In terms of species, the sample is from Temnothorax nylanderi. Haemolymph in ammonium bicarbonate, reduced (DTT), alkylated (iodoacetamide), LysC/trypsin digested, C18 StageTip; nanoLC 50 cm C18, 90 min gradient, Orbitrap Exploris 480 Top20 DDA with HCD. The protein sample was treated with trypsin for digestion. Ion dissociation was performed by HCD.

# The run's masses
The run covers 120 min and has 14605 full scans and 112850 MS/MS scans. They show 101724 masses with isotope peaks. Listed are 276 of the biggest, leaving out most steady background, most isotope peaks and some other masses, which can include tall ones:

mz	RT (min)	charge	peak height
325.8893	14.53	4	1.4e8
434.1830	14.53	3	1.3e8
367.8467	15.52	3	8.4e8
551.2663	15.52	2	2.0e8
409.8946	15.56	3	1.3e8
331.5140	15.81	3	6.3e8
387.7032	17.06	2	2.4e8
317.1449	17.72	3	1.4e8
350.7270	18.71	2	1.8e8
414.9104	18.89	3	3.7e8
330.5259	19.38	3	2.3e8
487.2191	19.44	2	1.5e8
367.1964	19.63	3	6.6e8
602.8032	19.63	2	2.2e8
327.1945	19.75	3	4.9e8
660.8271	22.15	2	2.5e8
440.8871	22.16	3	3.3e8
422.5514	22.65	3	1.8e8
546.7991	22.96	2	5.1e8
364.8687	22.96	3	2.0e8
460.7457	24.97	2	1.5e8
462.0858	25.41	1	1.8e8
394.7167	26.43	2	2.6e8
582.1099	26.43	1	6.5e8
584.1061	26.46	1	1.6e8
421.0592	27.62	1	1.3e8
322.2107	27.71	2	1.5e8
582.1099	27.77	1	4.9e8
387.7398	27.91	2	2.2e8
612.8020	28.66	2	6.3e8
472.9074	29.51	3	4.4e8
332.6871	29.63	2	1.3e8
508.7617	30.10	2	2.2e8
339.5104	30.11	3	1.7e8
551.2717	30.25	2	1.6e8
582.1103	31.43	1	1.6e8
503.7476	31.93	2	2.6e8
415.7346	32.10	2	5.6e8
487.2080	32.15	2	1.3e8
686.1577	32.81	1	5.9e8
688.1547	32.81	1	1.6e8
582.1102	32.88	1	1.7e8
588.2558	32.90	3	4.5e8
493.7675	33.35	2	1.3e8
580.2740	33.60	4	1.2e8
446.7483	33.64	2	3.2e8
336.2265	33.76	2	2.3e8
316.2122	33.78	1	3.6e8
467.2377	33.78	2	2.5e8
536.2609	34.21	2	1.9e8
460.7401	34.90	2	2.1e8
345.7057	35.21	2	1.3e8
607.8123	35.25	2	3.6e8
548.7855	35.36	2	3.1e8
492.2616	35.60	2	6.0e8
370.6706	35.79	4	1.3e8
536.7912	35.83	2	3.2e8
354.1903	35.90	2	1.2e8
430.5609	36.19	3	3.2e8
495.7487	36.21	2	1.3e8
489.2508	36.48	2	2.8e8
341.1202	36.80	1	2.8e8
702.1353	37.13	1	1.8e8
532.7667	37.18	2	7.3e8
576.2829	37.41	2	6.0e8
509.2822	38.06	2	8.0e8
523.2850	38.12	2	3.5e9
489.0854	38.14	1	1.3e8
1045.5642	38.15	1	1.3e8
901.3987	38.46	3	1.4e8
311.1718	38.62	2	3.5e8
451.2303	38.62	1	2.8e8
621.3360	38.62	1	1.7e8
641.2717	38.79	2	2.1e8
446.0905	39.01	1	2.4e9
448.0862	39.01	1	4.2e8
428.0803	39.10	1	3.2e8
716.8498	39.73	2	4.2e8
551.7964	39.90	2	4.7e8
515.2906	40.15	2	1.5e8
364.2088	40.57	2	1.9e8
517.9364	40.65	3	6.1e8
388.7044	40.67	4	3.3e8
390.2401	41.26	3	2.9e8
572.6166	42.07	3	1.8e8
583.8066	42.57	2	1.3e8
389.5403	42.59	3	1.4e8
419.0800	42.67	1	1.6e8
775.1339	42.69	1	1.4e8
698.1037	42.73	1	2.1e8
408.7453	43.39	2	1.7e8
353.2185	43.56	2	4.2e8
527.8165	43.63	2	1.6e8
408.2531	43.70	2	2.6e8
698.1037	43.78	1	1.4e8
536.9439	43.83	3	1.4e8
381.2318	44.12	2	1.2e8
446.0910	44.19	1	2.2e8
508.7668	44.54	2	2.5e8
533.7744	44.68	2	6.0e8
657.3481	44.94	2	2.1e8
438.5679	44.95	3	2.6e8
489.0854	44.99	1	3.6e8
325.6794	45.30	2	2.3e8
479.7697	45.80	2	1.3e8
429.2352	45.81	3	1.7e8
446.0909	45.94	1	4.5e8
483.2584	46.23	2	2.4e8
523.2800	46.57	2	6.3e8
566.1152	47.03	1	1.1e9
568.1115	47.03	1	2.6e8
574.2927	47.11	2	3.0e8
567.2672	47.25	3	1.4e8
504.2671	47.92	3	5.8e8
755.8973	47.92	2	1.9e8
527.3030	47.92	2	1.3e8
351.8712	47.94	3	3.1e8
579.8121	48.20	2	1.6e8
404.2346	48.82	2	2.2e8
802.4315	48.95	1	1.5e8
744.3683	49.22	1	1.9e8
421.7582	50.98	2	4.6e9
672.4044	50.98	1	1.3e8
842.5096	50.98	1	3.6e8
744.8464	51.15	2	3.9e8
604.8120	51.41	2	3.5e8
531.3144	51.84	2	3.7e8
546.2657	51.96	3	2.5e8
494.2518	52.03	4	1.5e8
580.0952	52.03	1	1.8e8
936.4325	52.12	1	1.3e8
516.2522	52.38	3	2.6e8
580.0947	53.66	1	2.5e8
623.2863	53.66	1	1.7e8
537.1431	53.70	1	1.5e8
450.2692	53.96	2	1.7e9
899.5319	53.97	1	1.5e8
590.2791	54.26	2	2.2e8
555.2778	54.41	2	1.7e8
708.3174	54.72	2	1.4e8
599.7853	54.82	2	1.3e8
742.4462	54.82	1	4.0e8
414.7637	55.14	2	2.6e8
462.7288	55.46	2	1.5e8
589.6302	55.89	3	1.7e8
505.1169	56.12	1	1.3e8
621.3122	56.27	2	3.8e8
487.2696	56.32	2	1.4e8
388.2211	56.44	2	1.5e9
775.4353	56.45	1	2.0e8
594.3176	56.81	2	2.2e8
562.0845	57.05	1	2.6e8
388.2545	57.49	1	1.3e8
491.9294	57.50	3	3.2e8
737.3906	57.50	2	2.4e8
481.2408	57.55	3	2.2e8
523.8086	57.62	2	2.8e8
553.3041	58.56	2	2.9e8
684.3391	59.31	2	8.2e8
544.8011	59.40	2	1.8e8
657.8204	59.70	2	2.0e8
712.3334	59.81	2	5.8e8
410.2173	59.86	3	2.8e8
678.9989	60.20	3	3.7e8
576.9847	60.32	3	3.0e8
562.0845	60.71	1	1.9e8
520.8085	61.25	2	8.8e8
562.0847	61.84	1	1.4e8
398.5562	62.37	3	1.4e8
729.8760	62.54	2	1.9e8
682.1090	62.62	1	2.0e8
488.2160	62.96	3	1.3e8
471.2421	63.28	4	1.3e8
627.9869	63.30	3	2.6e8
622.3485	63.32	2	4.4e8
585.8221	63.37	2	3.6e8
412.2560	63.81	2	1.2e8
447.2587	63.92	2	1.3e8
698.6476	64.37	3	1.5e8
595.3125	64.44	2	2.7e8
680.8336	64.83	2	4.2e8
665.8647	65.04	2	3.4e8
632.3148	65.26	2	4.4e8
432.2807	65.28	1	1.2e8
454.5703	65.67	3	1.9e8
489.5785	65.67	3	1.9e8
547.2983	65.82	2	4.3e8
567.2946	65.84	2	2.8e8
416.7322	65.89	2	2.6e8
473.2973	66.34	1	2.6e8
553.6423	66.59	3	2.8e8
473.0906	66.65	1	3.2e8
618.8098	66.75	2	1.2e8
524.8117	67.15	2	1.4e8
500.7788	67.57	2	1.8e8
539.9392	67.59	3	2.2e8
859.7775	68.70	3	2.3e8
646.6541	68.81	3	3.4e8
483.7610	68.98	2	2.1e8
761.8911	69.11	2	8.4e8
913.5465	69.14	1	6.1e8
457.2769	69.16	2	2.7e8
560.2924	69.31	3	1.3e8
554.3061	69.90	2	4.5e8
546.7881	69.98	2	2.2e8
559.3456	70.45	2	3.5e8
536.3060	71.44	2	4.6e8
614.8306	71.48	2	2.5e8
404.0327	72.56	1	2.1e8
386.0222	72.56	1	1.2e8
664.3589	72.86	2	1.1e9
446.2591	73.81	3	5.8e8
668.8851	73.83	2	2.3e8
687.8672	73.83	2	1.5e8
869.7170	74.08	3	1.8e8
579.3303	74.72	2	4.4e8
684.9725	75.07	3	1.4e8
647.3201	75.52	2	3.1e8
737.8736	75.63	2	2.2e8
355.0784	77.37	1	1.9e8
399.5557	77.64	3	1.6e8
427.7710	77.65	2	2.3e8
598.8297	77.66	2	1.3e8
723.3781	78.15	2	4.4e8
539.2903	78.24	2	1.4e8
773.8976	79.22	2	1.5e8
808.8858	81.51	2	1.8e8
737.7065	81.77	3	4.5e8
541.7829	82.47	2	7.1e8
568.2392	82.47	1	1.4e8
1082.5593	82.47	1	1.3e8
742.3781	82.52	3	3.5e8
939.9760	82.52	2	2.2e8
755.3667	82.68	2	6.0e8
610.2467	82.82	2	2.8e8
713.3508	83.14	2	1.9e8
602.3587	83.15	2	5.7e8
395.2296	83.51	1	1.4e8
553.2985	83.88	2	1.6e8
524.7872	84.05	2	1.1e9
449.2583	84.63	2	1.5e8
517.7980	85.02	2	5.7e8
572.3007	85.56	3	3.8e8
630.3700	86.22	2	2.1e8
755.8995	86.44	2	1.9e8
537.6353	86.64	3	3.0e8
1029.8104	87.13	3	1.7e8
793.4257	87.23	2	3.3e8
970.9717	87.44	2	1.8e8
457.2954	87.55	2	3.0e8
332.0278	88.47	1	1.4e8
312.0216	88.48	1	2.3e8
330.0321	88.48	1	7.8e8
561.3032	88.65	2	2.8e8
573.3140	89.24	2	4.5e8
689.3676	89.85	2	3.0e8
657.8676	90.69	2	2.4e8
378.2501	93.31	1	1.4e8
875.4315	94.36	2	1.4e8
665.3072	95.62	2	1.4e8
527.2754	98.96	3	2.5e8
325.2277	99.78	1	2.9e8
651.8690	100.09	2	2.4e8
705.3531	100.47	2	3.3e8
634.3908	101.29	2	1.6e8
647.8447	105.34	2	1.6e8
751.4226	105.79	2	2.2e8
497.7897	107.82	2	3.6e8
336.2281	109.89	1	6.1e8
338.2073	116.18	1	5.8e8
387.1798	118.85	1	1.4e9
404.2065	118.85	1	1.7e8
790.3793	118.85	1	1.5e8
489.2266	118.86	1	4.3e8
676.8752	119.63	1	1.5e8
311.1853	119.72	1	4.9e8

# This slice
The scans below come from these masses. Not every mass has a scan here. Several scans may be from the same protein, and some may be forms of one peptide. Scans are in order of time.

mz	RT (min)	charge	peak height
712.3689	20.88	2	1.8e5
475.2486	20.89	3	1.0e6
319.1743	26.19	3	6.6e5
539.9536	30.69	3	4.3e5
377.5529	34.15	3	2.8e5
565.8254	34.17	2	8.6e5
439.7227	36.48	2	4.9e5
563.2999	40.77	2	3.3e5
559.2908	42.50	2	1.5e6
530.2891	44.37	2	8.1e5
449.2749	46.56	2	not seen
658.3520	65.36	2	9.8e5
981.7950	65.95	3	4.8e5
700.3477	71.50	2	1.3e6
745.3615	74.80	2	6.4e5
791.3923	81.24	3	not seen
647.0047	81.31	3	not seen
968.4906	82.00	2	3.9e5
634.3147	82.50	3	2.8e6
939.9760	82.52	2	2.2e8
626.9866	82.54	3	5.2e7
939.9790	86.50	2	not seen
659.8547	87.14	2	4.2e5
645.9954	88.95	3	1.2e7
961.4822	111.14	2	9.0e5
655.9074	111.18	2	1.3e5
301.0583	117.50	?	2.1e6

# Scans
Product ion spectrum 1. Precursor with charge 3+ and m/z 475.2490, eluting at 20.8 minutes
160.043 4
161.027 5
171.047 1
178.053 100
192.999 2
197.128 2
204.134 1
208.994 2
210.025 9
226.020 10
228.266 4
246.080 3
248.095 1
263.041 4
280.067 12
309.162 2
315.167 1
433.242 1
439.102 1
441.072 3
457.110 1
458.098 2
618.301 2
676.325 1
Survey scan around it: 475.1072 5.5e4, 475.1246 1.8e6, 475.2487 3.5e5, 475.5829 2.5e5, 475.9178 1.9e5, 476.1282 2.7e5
Proposed peptide: QLQHQLNETQGK (confidence 0.90)
Annotation: 204.13 y2, 309.16 b5-H2O^2+, 315.17 y3-NH3, 433.24 y4, 618.30 b5-NH3, 676.33 y6

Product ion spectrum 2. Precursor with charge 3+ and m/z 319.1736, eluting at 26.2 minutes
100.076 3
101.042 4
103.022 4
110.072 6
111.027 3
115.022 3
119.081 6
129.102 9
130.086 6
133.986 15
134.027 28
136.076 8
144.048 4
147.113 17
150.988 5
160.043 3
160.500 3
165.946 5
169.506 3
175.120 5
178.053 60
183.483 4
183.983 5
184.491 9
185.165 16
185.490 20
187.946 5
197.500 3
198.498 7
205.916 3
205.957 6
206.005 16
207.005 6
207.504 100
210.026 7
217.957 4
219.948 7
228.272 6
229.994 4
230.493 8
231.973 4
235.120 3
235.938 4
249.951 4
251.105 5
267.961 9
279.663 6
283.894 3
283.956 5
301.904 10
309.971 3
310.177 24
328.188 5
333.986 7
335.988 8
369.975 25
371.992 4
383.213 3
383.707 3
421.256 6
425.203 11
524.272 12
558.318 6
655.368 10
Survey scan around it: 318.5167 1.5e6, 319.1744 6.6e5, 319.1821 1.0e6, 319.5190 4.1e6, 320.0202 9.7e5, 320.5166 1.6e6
Proposed peptide: ATQPHFVR (confidence 0.90)
Annotation: 110.07 imm. H, 175.12 y1, 279.66 y4^2+, 328.19 y5^2+, 383.71 y6-NH3^2+, 421.26 y3, 558.32 y4, 655.37 y5

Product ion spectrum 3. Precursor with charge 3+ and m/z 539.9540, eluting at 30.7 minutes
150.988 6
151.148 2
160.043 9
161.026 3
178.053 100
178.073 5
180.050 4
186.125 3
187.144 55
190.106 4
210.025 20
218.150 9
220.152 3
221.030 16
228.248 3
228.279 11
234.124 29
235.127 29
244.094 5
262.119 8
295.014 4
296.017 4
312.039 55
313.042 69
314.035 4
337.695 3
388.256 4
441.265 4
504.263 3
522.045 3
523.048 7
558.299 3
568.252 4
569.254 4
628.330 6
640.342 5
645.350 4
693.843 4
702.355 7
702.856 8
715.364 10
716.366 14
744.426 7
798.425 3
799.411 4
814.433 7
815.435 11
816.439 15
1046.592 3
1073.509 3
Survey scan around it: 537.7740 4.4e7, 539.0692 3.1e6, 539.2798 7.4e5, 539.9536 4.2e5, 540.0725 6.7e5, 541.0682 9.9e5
Proposed peptide: TINENSSKVQEGIAK (confidence 0.90)
Annotation: 187.14 a2, 218.15 y2, 388.26 y4, 628.33 y6-NH3, 645.35 y6, 693.84 y13-NH3^2+, 702.36 y13^2+, 702.86 y13^2+ iso1, 744.43 y7, 1046.59 y10

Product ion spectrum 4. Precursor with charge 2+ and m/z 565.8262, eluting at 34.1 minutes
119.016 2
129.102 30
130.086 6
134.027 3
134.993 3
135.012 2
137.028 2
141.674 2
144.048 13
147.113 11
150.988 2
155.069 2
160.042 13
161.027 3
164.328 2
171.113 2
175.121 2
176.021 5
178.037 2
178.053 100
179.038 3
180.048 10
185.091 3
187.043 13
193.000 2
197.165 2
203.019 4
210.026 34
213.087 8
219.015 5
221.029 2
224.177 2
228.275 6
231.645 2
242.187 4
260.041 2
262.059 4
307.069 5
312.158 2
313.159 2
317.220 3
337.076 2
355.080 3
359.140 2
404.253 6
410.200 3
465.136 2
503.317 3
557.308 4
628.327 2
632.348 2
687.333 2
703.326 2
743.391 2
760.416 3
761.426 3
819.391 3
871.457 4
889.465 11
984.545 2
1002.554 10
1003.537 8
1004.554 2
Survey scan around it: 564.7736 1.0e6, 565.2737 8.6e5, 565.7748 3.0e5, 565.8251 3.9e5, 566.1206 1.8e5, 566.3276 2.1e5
Proposed peptide: KLEQEVSGLK (confidence 0.99)
Annotation: 129.10 y1-H2O, 130.09 y1-NH3, 147.11 y1, 224.18 b2-H2O, 242.19 b2, 317.22 y3, 404.25 y4, 503.32 y5, 557.31 parent-NH3^2+, 628.33 b5, 743.39 y7-NH3, 760.42 y7, 871.46 b8, 889.47 y8, 984.55 b9, 1002.55 y9

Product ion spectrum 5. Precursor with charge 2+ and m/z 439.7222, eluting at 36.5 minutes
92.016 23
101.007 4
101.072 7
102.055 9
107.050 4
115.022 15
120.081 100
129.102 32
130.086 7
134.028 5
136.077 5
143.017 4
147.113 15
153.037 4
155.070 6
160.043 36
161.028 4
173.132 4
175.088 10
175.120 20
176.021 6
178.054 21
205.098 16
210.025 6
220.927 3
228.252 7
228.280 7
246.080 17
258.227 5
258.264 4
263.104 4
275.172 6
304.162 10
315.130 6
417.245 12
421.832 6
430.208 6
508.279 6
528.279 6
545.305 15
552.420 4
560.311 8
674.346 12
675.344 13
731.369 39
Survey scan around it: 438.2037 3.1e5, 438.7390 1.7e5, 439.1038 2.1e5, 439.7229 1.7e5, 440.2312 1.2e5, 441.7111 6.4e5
Proposed peptide: FGEQIER (confidence 0.99)
Annotation: 101.07 imm. Q, 102.06 imm. E, 120.08 imm. F, 175.12 y1, 205.10 b2, 304.16 y2, 315.13 int. GEQ, 417.25 y3, 528.28 y4-NH3, 545.31 y4, 674.35 y5, 731.37 y6

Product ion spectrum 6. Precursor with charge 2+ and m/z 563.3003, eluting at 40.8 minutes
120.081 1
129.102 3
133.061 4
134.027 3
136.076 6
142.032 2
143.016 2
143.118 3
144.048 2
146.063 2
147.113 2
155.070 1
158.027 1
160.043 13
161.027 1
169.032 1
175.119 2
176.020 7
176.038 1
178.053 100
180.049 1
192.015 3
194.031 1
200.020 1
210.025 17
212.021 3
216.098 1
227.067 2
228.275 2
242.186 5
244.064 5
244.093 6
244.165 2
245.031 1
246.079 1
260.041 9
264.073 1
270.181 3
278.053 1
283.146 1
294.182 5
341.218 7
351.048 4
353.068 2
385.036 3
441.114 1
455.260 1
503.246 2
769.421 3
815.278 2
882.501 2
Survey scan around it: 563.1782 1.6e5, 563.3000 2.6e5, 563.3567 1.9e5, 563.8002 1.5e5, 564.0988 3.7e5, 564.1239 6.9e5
Proposed peptide: DQLSQVNPPK (confidence 0.90)
Annotation: 129.10 y1-H2O, 147.11 y1, 216.10 a2, 227.07 b2-NH3, 244.09 b2, 244.17 y2, 341.22 y3, 455.26 y4, 769.42 y7, 882.50 y8

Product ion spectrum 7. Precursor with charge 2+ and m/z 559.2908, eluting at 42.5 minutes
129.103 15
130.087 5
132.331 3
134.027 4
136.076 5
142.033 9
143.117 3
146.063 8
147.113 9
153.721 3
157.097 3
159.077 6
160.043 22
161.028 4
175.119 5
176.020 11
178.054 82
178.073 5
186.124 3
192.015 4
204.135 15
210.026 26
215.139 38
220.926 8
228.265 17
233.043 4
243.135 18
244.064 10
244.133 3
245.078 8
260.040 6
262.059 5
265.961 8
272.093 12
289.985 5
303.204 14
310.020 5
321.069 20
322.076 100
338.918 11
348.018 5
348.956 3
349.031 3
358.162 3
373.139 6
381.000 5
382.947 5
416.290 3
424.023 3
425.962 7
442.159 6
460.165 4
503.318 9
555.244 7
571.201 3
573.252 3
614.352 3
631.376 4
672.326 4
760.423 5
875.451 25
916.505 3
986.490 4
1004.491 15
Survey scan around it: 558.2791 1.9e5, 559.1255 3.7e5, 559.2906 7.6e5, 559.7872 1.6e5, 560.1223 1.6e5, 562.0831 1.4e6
Proposed peptide: LEDEQSLVGK (confidence 0.99)
Annotation: 129.10 y1-H2O, 130.09 y1-NH3, 147.11 y1, 186.12 y2-H2O, 204.14 y2, 215.14 a2, 243.14 b2, 303.20 y3, 358.16 b3, 373.14 int. DEQ, 416.29 y4, 460.17 int. DEQS, 503.32 y5, 614.35 y6-NH3, 631.38 y6, 760.42 y7, 875.45 y8, 986.49 y9-H2O, 1004.49 y9

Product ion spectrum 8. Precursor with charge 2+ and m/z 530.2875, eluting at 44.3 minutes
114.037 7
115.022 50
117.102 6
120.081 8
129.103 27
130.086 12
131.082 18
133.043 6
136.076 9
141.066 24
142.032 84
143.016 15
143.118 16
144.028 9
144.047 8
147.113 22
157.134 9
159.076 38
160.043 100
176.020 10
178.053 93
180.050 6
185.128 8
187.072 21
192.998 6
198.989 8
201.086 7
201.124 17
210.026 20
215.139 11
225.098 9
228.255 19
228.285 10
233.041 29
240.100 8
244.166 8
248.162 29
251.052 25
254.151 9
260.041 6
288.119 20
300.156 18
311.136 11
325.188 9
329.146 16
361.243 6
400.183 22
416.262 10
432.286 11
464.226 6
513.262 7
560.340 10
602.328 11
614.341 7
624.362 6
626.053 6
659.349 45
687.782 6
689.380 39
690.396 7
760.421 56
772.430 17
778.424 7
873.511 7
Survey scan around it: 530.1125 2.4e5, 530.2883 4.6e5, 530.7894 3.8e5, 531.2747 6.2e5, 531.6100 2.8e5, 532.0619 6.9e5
Proposed peptide: ADLAEQAITK (confidence 0.99)
Annotation: 129.10 y1-H2O, 130.09 y1-NH3, 147.11 y1, 159.08 a2, 187.07 b2, 248.16 y2, 300.16 b3, 311.14 int. AEQ-H2O, 329.15 int. AEQ, 361.24 y3, 400.18 int. AEQA, 432.29 y4, 560.34 y5, 689.38 y6, 760.42 y7, 873.51 y8

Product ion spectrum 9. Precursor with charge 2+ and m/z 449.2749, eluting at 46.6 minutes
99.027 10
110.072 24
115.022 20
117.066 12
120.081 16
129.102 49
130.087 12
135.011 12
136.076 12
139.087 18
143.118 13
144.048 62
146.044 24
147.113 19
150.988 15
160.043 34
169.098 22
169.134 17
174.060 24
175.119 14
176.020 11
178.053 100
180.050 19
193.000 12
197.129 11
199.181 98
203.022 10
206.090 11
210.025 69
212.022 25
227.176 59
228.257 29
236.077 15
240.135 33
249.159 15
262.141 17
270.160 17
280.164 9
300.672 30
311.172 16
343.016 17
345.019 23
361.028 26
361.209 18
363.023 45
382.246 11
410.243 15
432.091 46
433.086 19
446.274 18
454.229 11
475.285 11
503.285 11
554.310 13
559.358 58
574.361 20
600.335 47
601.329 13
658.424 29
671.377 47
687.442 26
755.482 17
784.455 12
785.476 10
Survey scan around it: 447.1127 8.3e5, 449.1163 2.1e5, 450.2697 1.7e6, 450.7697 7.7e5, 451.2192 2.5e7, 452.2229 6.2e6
Proposed peptide: ILAPAAVDK (confidence 0.99)
Annotation: 129.10 y1-H2O, 130.09 y1-NH3, 147.11 y1, 199.18 a2, 227.18 b2, 240.14 int. APA, 262.14 y2, 300.67 y6^2+, 311.17 int. APAA, 361.21 y3, 454.23 int. PAAVD, 503.29 y5, 600.34 y6, 671.38 y7, 784.46 y8

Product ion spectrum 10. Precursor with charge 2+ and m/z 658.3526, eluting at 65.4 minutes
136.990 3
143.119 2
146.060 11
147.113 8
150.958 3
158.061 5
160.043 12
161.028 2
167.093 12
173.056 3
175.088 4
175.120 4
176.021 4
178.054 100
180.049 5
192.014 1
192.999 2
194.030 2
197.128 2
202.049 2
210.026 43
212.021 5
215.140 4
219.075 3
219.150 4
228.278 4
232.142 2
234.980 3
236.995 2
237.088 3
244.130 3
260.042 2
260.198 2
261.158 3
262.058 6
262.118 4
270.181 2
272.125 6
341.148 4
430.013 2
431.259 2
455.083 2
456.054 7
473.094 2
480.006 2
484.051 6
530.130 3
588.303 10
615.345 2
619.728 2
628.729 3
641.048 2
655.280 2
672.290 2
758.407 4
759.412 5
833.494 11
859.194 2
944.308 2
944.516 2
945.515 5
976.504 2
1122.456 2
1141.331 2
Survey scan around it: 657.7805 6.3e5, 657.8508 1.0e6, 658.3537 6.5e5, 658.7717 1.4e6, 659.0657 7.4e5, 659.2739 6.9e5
Proposed peptide: GDVVSVGLPGGETK selected as M+1 (confidence 0.40) or other (confidence 0.60)
Annotation: 147.11 y1, 173.06 b2, 244.13 a3, 272.13 b3, 588.30 y6, 758.41 y8, 759.41 y8 iso1, 944.52 y10, 945.52 y10 iso1

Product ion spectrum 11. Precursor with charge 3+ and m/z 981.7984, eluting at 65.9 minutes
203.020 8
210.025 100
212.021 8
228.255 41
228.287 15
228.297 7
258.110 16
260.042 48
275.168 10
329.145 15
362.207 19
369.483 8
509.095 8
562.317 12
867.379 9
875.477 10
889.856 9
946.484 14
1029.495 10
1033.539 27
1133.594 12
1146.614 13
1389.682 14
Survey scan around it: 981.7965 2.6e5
Proposed peptide: QAEQELADC(cam)HEQLNELSAQNASISGAK selected as M+2 (confidence 0.90)
Annotation: 275.17 y3, 329.15 b3, 362.21 y4, 562.32 y6, 867.38 b8-H2O, 889.86 b15-NH3^2+, 946.48 y10, 1033.54 y11, 1146.61 y12, 1389.68 y14

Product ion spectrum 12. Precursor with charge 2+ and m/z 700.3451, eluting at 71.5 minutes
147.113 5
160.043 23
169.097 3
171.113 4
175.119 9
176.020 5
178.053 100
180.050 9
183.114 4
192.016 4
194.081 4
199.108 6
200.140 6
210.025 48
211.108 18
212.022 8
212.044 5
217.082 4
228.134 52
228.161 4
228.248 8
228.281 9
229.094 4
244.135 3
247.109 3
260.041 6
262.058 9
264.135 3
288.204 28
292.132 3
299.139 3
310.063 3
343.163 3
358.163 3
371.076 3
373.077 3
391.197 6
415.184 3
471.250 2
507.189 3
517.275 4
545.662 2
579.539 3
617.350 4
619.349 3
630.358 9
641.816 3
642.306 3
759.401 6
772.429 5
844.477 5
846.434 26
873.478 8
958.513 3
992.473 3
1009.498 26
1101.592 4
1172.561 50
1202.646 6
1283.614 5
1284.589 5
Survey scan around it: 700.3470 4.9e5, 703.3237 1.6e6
Proposed peptide: VQYYSELNDLR (confidence 0.99)
Annotation: 175.12 y1, 200.14 a2, 211.11 b2-NH3, 217.08 int. SE, 228.13 b2, 264.14 int. QY-CO, 288.20 y2, 292.13 int. QY, 343.16 int. LND, 391.20 b3, 517.28 y4, 630.36 y5, 642.31 y10-NH3^2+, 759.40 y6, 846.43 y7, 992.47 y8-NH3, 1009.50 y8, 1172.56 y9

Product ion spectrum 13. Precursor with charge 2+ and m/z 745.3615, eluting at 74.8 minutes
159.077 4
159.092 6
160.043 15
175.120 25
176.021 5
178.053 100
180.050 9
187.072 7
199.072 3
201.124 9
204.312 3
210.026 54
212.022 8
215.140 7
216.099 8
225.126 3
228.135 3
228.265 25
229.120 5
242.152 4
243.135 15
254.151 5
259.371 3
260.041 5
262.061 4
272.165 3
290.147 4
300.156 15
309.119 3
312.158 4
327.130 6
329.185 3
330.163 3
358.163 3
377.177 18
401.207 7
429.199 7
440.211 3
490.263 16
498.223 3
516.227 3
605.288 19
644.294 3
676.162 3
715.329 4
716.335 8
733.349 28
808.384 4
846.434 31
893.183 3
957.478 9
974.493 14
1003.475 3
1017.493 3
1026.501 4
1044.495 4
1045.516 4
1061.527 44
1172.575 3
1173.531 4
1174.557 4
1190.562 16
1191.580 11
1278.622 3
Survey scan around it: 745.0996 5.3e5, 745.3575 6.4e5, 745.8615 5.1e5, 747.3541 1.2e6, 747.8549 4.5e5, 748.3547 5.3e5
Proposed peptide: ADLESQLQDISDR (confidence 0.99)
Annotation: 159.08 a2, 175.12 y1, 187.07 b2, 201.12 int. IS, 215.14 int. LE-CO, 216.10 int. SQ, 225.13 int. LE-H2O, 229.12 int. DL, 242.15 int. QL, 243.14 int. LE, 272.17 a3, 290.15 y2, 300.16 b3, 329.19 int. SQL, 358.16 int. DLE, 377.18 y3, 401.21 a4, 429.20 b4, 490.26 y4, 498.22 b5-H2O, 516.23 b5, 605.29 y5, 644.29 b6, 733.35 y6, 846.43 y7, 974.49 y8, 1044.50 y9-NH3, 1061.53 y9, 1173.53 y10-NH3, 1190.56 y10

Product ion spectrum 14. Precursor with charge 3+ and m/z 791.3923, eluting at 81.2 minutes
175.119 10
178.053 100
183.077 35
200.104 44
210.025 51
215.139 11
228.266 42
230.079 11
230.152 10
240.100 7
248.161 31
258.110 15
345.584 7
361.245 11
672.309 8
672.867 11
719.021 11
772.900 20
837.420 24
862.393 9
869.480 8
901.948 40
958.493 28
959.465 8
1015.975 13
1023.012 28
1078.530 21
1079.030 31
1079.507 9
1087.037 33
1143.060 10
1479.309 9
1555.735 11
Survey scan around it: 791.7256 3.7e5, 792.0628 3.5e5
Proposed peptide: AQQELEEAEERADLAEQAITK (confidence 0.90)
Annotation: 183.08 b2-NH3, 200.10 b2, 215.14 int. IT, 230.15 y2-H2O, 240.10 int. QE-H2O, 248.16 y2, 258.11 int. QE, 361.25 y3, 672.87 y12^2+, 772.90 y14^2+, 837.42 y15^2+, 901.95 y16^2+, 958.49 y17^2+, 1023.01 y18^2+, 1078.53 y19-NH3^2+, 1079.03 y19-NH3^2+ iso1, 1087.04 y19^2+

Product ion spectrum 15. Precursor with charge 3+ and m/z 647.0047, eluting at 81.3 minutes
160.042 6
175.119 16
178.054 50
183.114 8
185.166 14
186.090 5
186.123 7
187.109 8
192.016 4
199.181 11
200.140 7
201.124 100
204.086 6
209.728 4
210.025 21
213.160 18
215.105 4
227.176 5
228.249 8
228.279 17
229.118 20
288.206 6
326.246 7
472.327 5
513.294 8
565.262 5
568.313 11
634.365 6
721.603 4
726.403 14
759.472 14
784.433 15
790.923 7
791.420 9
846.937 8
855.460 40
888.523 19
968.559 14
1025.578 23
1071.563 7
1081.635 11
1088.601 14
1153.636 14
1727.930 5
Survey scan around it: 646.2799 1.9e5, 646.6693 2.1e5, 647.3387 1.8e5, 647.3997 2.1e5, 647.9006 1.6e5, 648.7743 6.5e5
Proposed peptide: DLEEANIQHESSLAILR selected as M+1 (confidence 0.99)
Annotation: 175.12 y1, 199.18 int. IL-CO, 201.12 a2, 227.18 int. IL, 229.12 b2, 288.21 y2, 472.33 y4, 513.29 y9^2+, 568.31 y10-H2O^2+, 726.40 y13^2+, 759.47 y7, 790.92 y14^2+, 791.42 y14^2+ iso1, 846.94 y15-NH3^2+, 855.46 y15^2+, 888.52 y8, 1025.58 y9, 1153.64 y10

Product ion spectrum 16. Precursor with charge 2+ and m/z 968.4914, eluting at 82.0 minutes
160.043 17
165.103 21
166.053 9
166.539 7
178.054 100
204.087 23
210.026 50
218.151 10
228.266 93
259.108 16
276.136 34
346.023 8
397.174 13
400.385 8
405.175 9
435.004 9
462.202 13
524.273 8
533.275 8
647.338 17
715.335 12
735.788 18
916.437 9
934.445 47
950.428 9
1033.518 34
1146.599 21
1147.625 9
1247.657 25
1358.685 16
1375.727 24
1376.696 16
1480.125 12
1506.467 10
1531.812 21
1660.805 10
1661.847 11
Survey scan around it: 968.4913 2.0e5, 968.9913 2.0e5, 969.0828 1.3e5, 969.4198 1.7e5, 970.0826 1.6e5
Proposed peptide: FQEGVQTLVTE(cam)SENVAK (confidence 0.55) or FQEGVQTLVTESE(cam)NVAK (confidence 0.15) or other (confidence 0.30)
Same sequence; the site is what is uncertain.
Annotation, taking the likeliest candidate: 218.15 y2, 259.11 b2-NH3, 276.14 b2, 405.18 b3, 462.20 b4, 647.34 y6, 916.44 y8-H2O, 934.45 y8, 1033.52 y9, 1146.60 y10, 1247.66 y11, 1358.69 b12-H2O, 1375.73 y12, 1376.70 b12, 1531.81 y14

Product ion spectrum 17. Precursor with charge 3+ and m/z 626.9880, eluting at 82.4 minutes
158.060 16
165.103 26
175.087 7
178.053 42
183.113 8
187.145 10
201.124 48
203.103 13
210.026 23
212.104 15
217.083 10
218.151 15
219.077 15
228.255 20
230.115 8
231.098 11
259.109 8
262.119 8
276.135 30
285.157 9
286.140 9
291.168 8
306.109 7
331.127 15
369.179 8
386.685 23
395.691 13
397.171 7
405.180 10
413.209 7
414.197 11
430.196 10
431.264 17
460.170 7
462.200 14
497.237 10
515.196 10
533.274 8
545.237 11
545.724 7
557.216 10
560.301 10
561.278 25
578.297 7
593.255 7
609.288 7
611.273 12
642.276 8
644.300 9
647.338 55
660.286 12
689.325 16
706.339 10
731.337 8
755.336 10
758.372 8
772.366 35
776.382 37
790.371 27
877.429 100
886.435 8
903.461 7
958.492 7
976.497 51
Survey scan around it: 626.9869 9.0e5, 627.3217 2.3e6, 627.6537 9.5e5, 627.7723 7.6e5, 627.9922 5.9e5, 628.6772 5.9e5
Proposed peptide: FQEGVQTLVTESENVAK (confidence 0.99)
Annotation: 201.12 y2-NH3, 203.10 int. TE-CO, 212.10 int. QT-H2O, 217.08 int. ES, 218.15 y2, 230.12 int. QT, 231.10 int. TE, 259.11 b2-NH3, 276.14 b2, 285.16 int. GVQ, 286.14 int. EGV, 331.13 int. SEN, 405.18 b3, 414.20 int. QEGV, 430.20 int. SENV, 431.26 y4, 460.17 int. ESEN, 462.20 b4, 560.30 y5, 647.34 y6, 689.33 b6, 758.37 y7-H2O, 772.37 b7-H2O, 776.38 y7, 790.37 b7, 877.43 y8, 886.44 b8-NH3, 903.46 b8, 958.49 y9-H2O, 976.50 y9

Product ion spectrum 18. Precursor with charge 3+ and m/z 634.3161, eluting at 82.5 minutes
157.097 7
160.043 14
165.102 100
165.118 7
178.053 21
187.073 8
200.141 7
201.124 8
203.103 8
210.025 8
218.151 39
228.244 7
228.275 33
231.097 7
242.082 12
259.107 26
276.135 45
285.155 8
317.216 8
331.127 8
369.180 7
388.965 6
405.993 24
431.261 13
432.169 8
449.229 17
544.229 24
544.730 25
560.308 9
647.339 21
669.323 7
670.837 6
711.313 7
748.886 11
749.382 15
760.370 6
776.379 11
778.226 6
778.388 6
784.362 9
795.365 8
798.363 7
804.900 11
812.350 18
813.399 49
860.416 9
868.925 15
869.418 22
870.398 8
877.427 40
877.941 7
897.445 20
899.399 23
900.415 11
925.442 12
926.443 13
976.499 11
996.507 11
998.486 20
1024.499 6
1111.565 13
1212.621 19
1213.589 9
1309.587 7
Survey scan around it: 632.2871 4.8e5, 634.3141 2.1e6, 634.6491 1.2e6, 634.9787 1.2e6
Relative to scan 17, the neutral mass is about 21.98 Da heavier. Recurring here: that scan's b2, y2, y4, y5 and y6. Moved by the same mass: scan 17's y7 to 798.36, y8 to 899.40, y9 to 998.49.
Proposed peptide: FQEGVQTLVTESENVAK plus a sodium ion in place of a proton (+21.982 Da), site not determined (confidence 0.90)
Annotation: 157.10 int. GV, 187.07 int. EG, 200.14 y2-H2O, 201.12 y2-NH3, 218.15 y2, 259.11 b2-NH3, 276.14 b2, 285.16 int. GVQ, 317.22 y3, 331.13 int. SEN, 431.26 y4, 544.23 b5-NH3, 560.31 y5, 647.34 y6, 670.84 y12^2+, 748.89 y14^2+, 749.38 y14^2+ iso1, 798.36 y7, 804.90 y15-NH3^2+, 813.40 y15^2+, 868.93 y16-NH3^2+, 877.43 y16^2+, 899.40 y8, 998.49 y9, 1111.57 y10, 1212.62 y11

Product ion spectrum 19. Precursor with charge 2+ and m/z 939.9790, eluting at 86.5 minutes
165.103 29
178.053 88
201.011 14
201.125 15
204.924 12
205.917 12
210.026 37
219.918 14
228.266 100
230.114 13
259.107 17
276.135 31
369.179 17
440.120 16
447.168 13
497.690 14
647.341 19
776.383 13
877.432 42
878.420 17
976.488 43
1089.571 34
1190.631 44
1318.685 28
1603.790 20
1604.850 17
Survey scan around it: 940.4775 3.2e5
The same neutral mass as scan 17, at another charge, but 4 min later. The peaks in common include scan 17's b2, y6, y7, y8 and y9.
Proposed peptide: FQEGVQTLVTESENVAK (confidence 0.99)
Annotation: 201.13 y2-NH3, 230.11 int. QT, 259.11 b2-NH3, 276.14 b2, 647.34 y6, 776.38 y7, 877.43 y8, 976.49 y9, 1089.57 y10, 1190.63 y11, 1318.69 y12

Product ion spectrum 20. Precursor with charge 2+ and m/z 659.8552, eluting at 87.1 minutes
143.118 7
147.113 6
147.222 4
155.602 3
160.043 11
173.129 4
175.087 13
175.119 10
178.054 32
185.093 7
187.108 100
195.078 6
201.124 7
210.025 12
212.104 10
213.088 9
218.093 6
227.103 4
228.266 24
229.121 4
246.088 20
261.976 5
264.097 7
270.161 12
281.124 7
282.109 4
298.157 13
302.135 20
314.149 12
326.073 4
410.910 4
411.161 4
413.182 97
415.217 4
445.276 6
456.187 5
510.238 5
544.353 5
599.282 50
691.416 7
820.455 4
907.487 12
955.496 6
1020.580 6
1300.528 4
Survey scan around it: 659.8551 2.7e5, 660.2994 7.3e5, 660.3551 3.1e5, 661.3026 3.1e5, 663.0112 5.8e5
Proposed peptide: NPSLSEFVGQIK (confidence 0.90)
Annotation: 147.11 y1, 195.08 b2-NH3, 212.10 b2, 281.12 b3-H2O, 282.11 b3-NH3, 445.28 y4, 544.35 y5, 691.42 y6, 820.46 y7, 907.49 y8, 1020.58 y9

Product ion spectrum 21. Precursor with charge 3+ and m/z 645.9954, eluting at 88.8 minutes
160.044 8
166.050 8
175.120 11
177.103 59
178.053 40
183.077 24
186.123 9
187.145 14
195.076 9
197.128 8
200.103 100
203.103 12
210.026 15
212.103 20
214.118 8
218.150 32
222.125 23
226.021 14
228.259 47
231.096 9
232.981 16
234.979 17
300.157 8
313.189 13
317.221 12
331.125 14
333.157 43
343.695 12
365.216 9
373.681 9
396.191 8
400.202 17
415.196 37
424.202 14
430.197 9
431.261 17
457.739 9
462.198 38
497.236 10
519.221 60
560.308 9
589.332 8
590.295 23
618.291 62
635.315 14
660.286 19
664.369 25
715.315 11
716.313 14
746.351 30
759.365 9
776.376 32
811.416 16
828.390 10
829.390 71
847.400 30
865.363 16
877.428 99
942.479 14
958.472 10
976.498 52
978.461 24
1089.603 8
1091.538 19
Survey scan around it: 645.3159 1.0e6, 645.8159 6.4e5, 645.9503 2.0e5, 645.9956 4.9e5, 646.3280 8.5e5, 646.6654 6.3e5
Compared with scan 19, the neutral mass is about 57.02 Da heavier. The peaks in common include that scan's y7, y8 and y9. Moved by the same mass: that scan's b2 to 333.16.
Proposed peptide: (cam)-FQEGVQTLVTESENVAK (confidence 0.75) or other (confidence 0.25)
Annotation: 177.10 a1, 186.12 int. NV-CO, 203.10 int. TE-CO, 214.12 int. NV, 218.15 y2, 231.10 int. TE, 317.22 y3, 331.13 int. SEN, 333.16 b2, 430.20 int. SENV, 431.26 y4, 462.20 b3, 519.22 b4, 560.31 y5, 590.30 a5, 618.29 b5, 746.35 b6, 759.37 y7-NH3, 776.38 y7, 829.39 b7-H2O, 847.40 b7, 877.43 y8, 942.48 b8-H2O, 958.47 y9-H2O, 976.50 y9

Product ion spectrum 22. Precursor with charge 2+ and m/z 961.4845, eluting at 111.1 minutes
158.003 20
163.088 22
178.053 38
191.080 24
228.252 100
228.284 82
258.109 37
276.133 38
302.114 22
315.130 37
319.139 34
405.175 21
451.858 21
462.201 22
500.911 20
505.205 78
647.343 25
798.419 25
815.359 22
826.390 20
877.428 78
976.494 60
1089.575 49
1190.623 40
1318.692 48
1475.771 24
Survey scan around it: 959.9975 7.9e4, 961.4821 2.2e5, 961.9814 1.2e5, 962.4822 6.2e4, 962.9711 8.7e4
Against scan 19, this peptide measures about 43.01 Da heavier. Shared peaks include scan 19's y6, y8, y9, y10, y11 and y12. Shifted by that mass: that scan's b2 to 319.14.
Proposed peptide: (carb)-FQEGVQTLVTESENVAK (confidence 0.65) or other (confidence 0.35)
Annotation: 163.09 a1, 191.08 b1, 258.11 int. QE, 302.11 b2-NH3, 315.13 int. QEG, 319.14 b2, 505.21 b4, 647.34 y6, 815.36 b7-H2O, 877.43 y8, 976.49 y9, 1089.58 y10, 1190.62 y11, 1318.69 y12

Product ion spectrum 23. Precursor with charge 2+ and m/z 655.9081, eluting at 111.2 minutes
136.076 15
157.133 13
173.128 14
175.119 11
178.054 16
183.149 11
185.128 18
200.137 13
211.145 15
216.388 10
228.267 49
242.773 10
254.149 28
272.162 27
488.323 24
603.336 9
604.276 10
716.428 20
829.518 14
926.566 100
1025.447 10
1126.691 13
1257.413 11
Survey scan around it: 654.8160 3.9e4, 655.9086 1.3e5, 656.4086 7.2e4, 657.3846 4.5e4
Proposed peptide: LASLPLLDTLVR (confidence 0.99)
Annotation: 157.13 a2, 175.12 y1, 183.15 int. LP-CO, 185.13 b2, 211.15 int. LP, 254.15 b3-H2O, 272.16 b3, 488.32 y4, 603.34 y5, 716.43 y6, 829.52 y7, 926.57 y8, 1126.69 y10

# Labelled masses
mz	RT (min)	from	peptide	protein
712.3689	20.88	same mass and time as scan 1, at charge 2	QLQHQLNETQGK	Myosin heavy chain, muscle isoform X14 (A0A6J1QFQ2)
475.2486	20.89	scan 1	QLQHQLNETQGK	Myosin heavy chain, muscle isoform X14 (A0A6J1QFQ2)
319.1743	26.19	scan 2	ATQPHFVR	Myosin heavy chain, muscle isoform X14 (A0A6J1QFQ2)
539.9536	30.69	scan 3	TINENSSKVQEGIAK	Uncharacterized protein LOC112463530 (A0A6J1QT87)
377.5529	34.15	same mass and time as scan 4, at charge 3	KLEQEVSGLK	Myosin heavy chain, muscle isoform X14 (A0A6J1QFQ2)
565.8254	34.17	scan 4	KLEQEVSGLK	Myosin heavy chain, muscle isoform X14 (A0A6J1QFQ2)
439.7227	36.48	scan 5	FGEQIER	Cullin-associated NEDD8-dissociated protein 1-like (A0A6J1QH84)
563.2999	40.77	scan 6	DQLSQVNPPK	Myosin heavy chain, muscle isoform X14 (A0A6J1QFQ2)
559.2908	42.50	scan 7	LEDEQSLVGK	Myosin heavy chain, muscle isoform X14 (A0A6J1QFQ2)
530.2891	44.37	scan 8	ADLAEQAITK	Myosin heavy chain, muscle isoform X14 (A0A6J1QFQ2)
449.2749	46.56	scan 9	ILAPAAVDK	Myosin heavy chain, muscle isoform X14 (A0A6J1QFQ2)
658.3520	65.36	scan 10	GDVVSVGLPGGETK selected as M+1 (only a guess)	Myosin heavy chain, muscle isoform X14 (A0A6J1QFQ2), if the peptide is right
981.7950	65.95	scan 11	QAEQELADC(cam)HEQLNELSAQNASISGAK selected as M+2	Myosin heavy chain, muscle isoform X14 (A0A6J1QFQ2)
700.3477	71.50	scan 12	VQYYSELNDLR	Myosin heavy chain, muscle isoform X14 (A0A6J1QFQ2)
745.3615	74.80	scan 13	ADLESQLQDISDR	Myosin heavy chain, muscle isoform X14 (A0A6J1QFQ2)
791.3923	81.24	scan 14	AQQELEEAEERADLAEQAITK	Myosin heavy chain, muscle isoform X14 (A0A6J1QFQ2)
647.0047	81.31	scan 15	DLEEANIQHESSLAILR selected as M+1	Myosin heavy chain, muscle isoform X14 (A0A6J1QFQ2)
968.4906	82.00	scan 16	FQEGVQTLVTE(cam)SENVAK (uncertain)	Uncharacterized protein LOC112463530 (A0A6J1QT87), if the peptide is right
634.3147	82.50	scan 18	FQEGVQTLVTESENVAK plus a sodium ion in place of a proton (+21.982 Da), site not determined	Uncharacterized protein LOC112463530 (A0A6J1QT87)
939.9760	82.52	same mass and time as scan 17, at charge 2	FQEGVQTLVTESENVAK	Uncharacterized protein LOC112463530 (A0A6J1QT87)
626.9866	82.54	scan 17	FQEGVQTLVTESENVAK	Uncharacterized protein LOC112463530 (A0A6J1QT87)
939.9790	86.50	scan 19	FQEGVQTLVTESENVAK	Uncharacterized protein LOC112463530 (A0A6J1QT87)
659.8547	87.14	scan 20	NPSLSEFVGQIK	Cullin-associated NEDD8-dissociated protein 1-like (A0A6J1QH84)
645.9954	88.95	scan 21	(cam)-FQEGVQTLVTESENVAK (uncertain)	Uncharacterized protein LOC112463530 (A0A6J1QT87), if the peptide is right
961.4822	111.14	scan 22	(carb)-FQEGVQTLVTESENVAK (uncertain)	Uncharacterized protein LOC112463530 (A0A6J1QT87), if the peptide is right
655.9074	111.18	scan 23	LASLPLLDTLVR	Cullin-associated NEDD8-dissociated protein 1-like (A0A6J1QH84)
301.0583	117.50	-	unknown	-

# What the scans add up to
- Scans 1, 2, 4, 6, 7, 8, 9, 11, 12, 13, 14 and 15: 12 peptides of Myosin heavy chain, muscle isoform X14 (LOC112460608, A0A6J1QFQ2, Temnothorax curvispinosus). These scans cover residues 76-85, 673-680, 733-741, 920-932, 949-958, 1101-1110, 1184-1200, 1229-1239, 1258-1269, 1708-1734 and 1906-1926 of its 1973 residues. Scan 10 may belong here too.
- Scans 3, 17, 18 and 19: 2 peptides of Uncharacterized protein LOC112463530 (LOC112463530, A0A6J1QT87, Temnothorax curvispinosus). These scans cover residues 137-168 of its 199 residues. Scans 16, 21 and 22 may belong here too.
- Scans 5, 20 and 23: 3 peptides of Cullin-associated NEDD8-dissociated protein 1-like (LOC112460643, A0A6J1QH84, Temnothorax curvispinosus). These scans cover residues 247-253, 669-680 and 1197-1208 of its 1238 residues.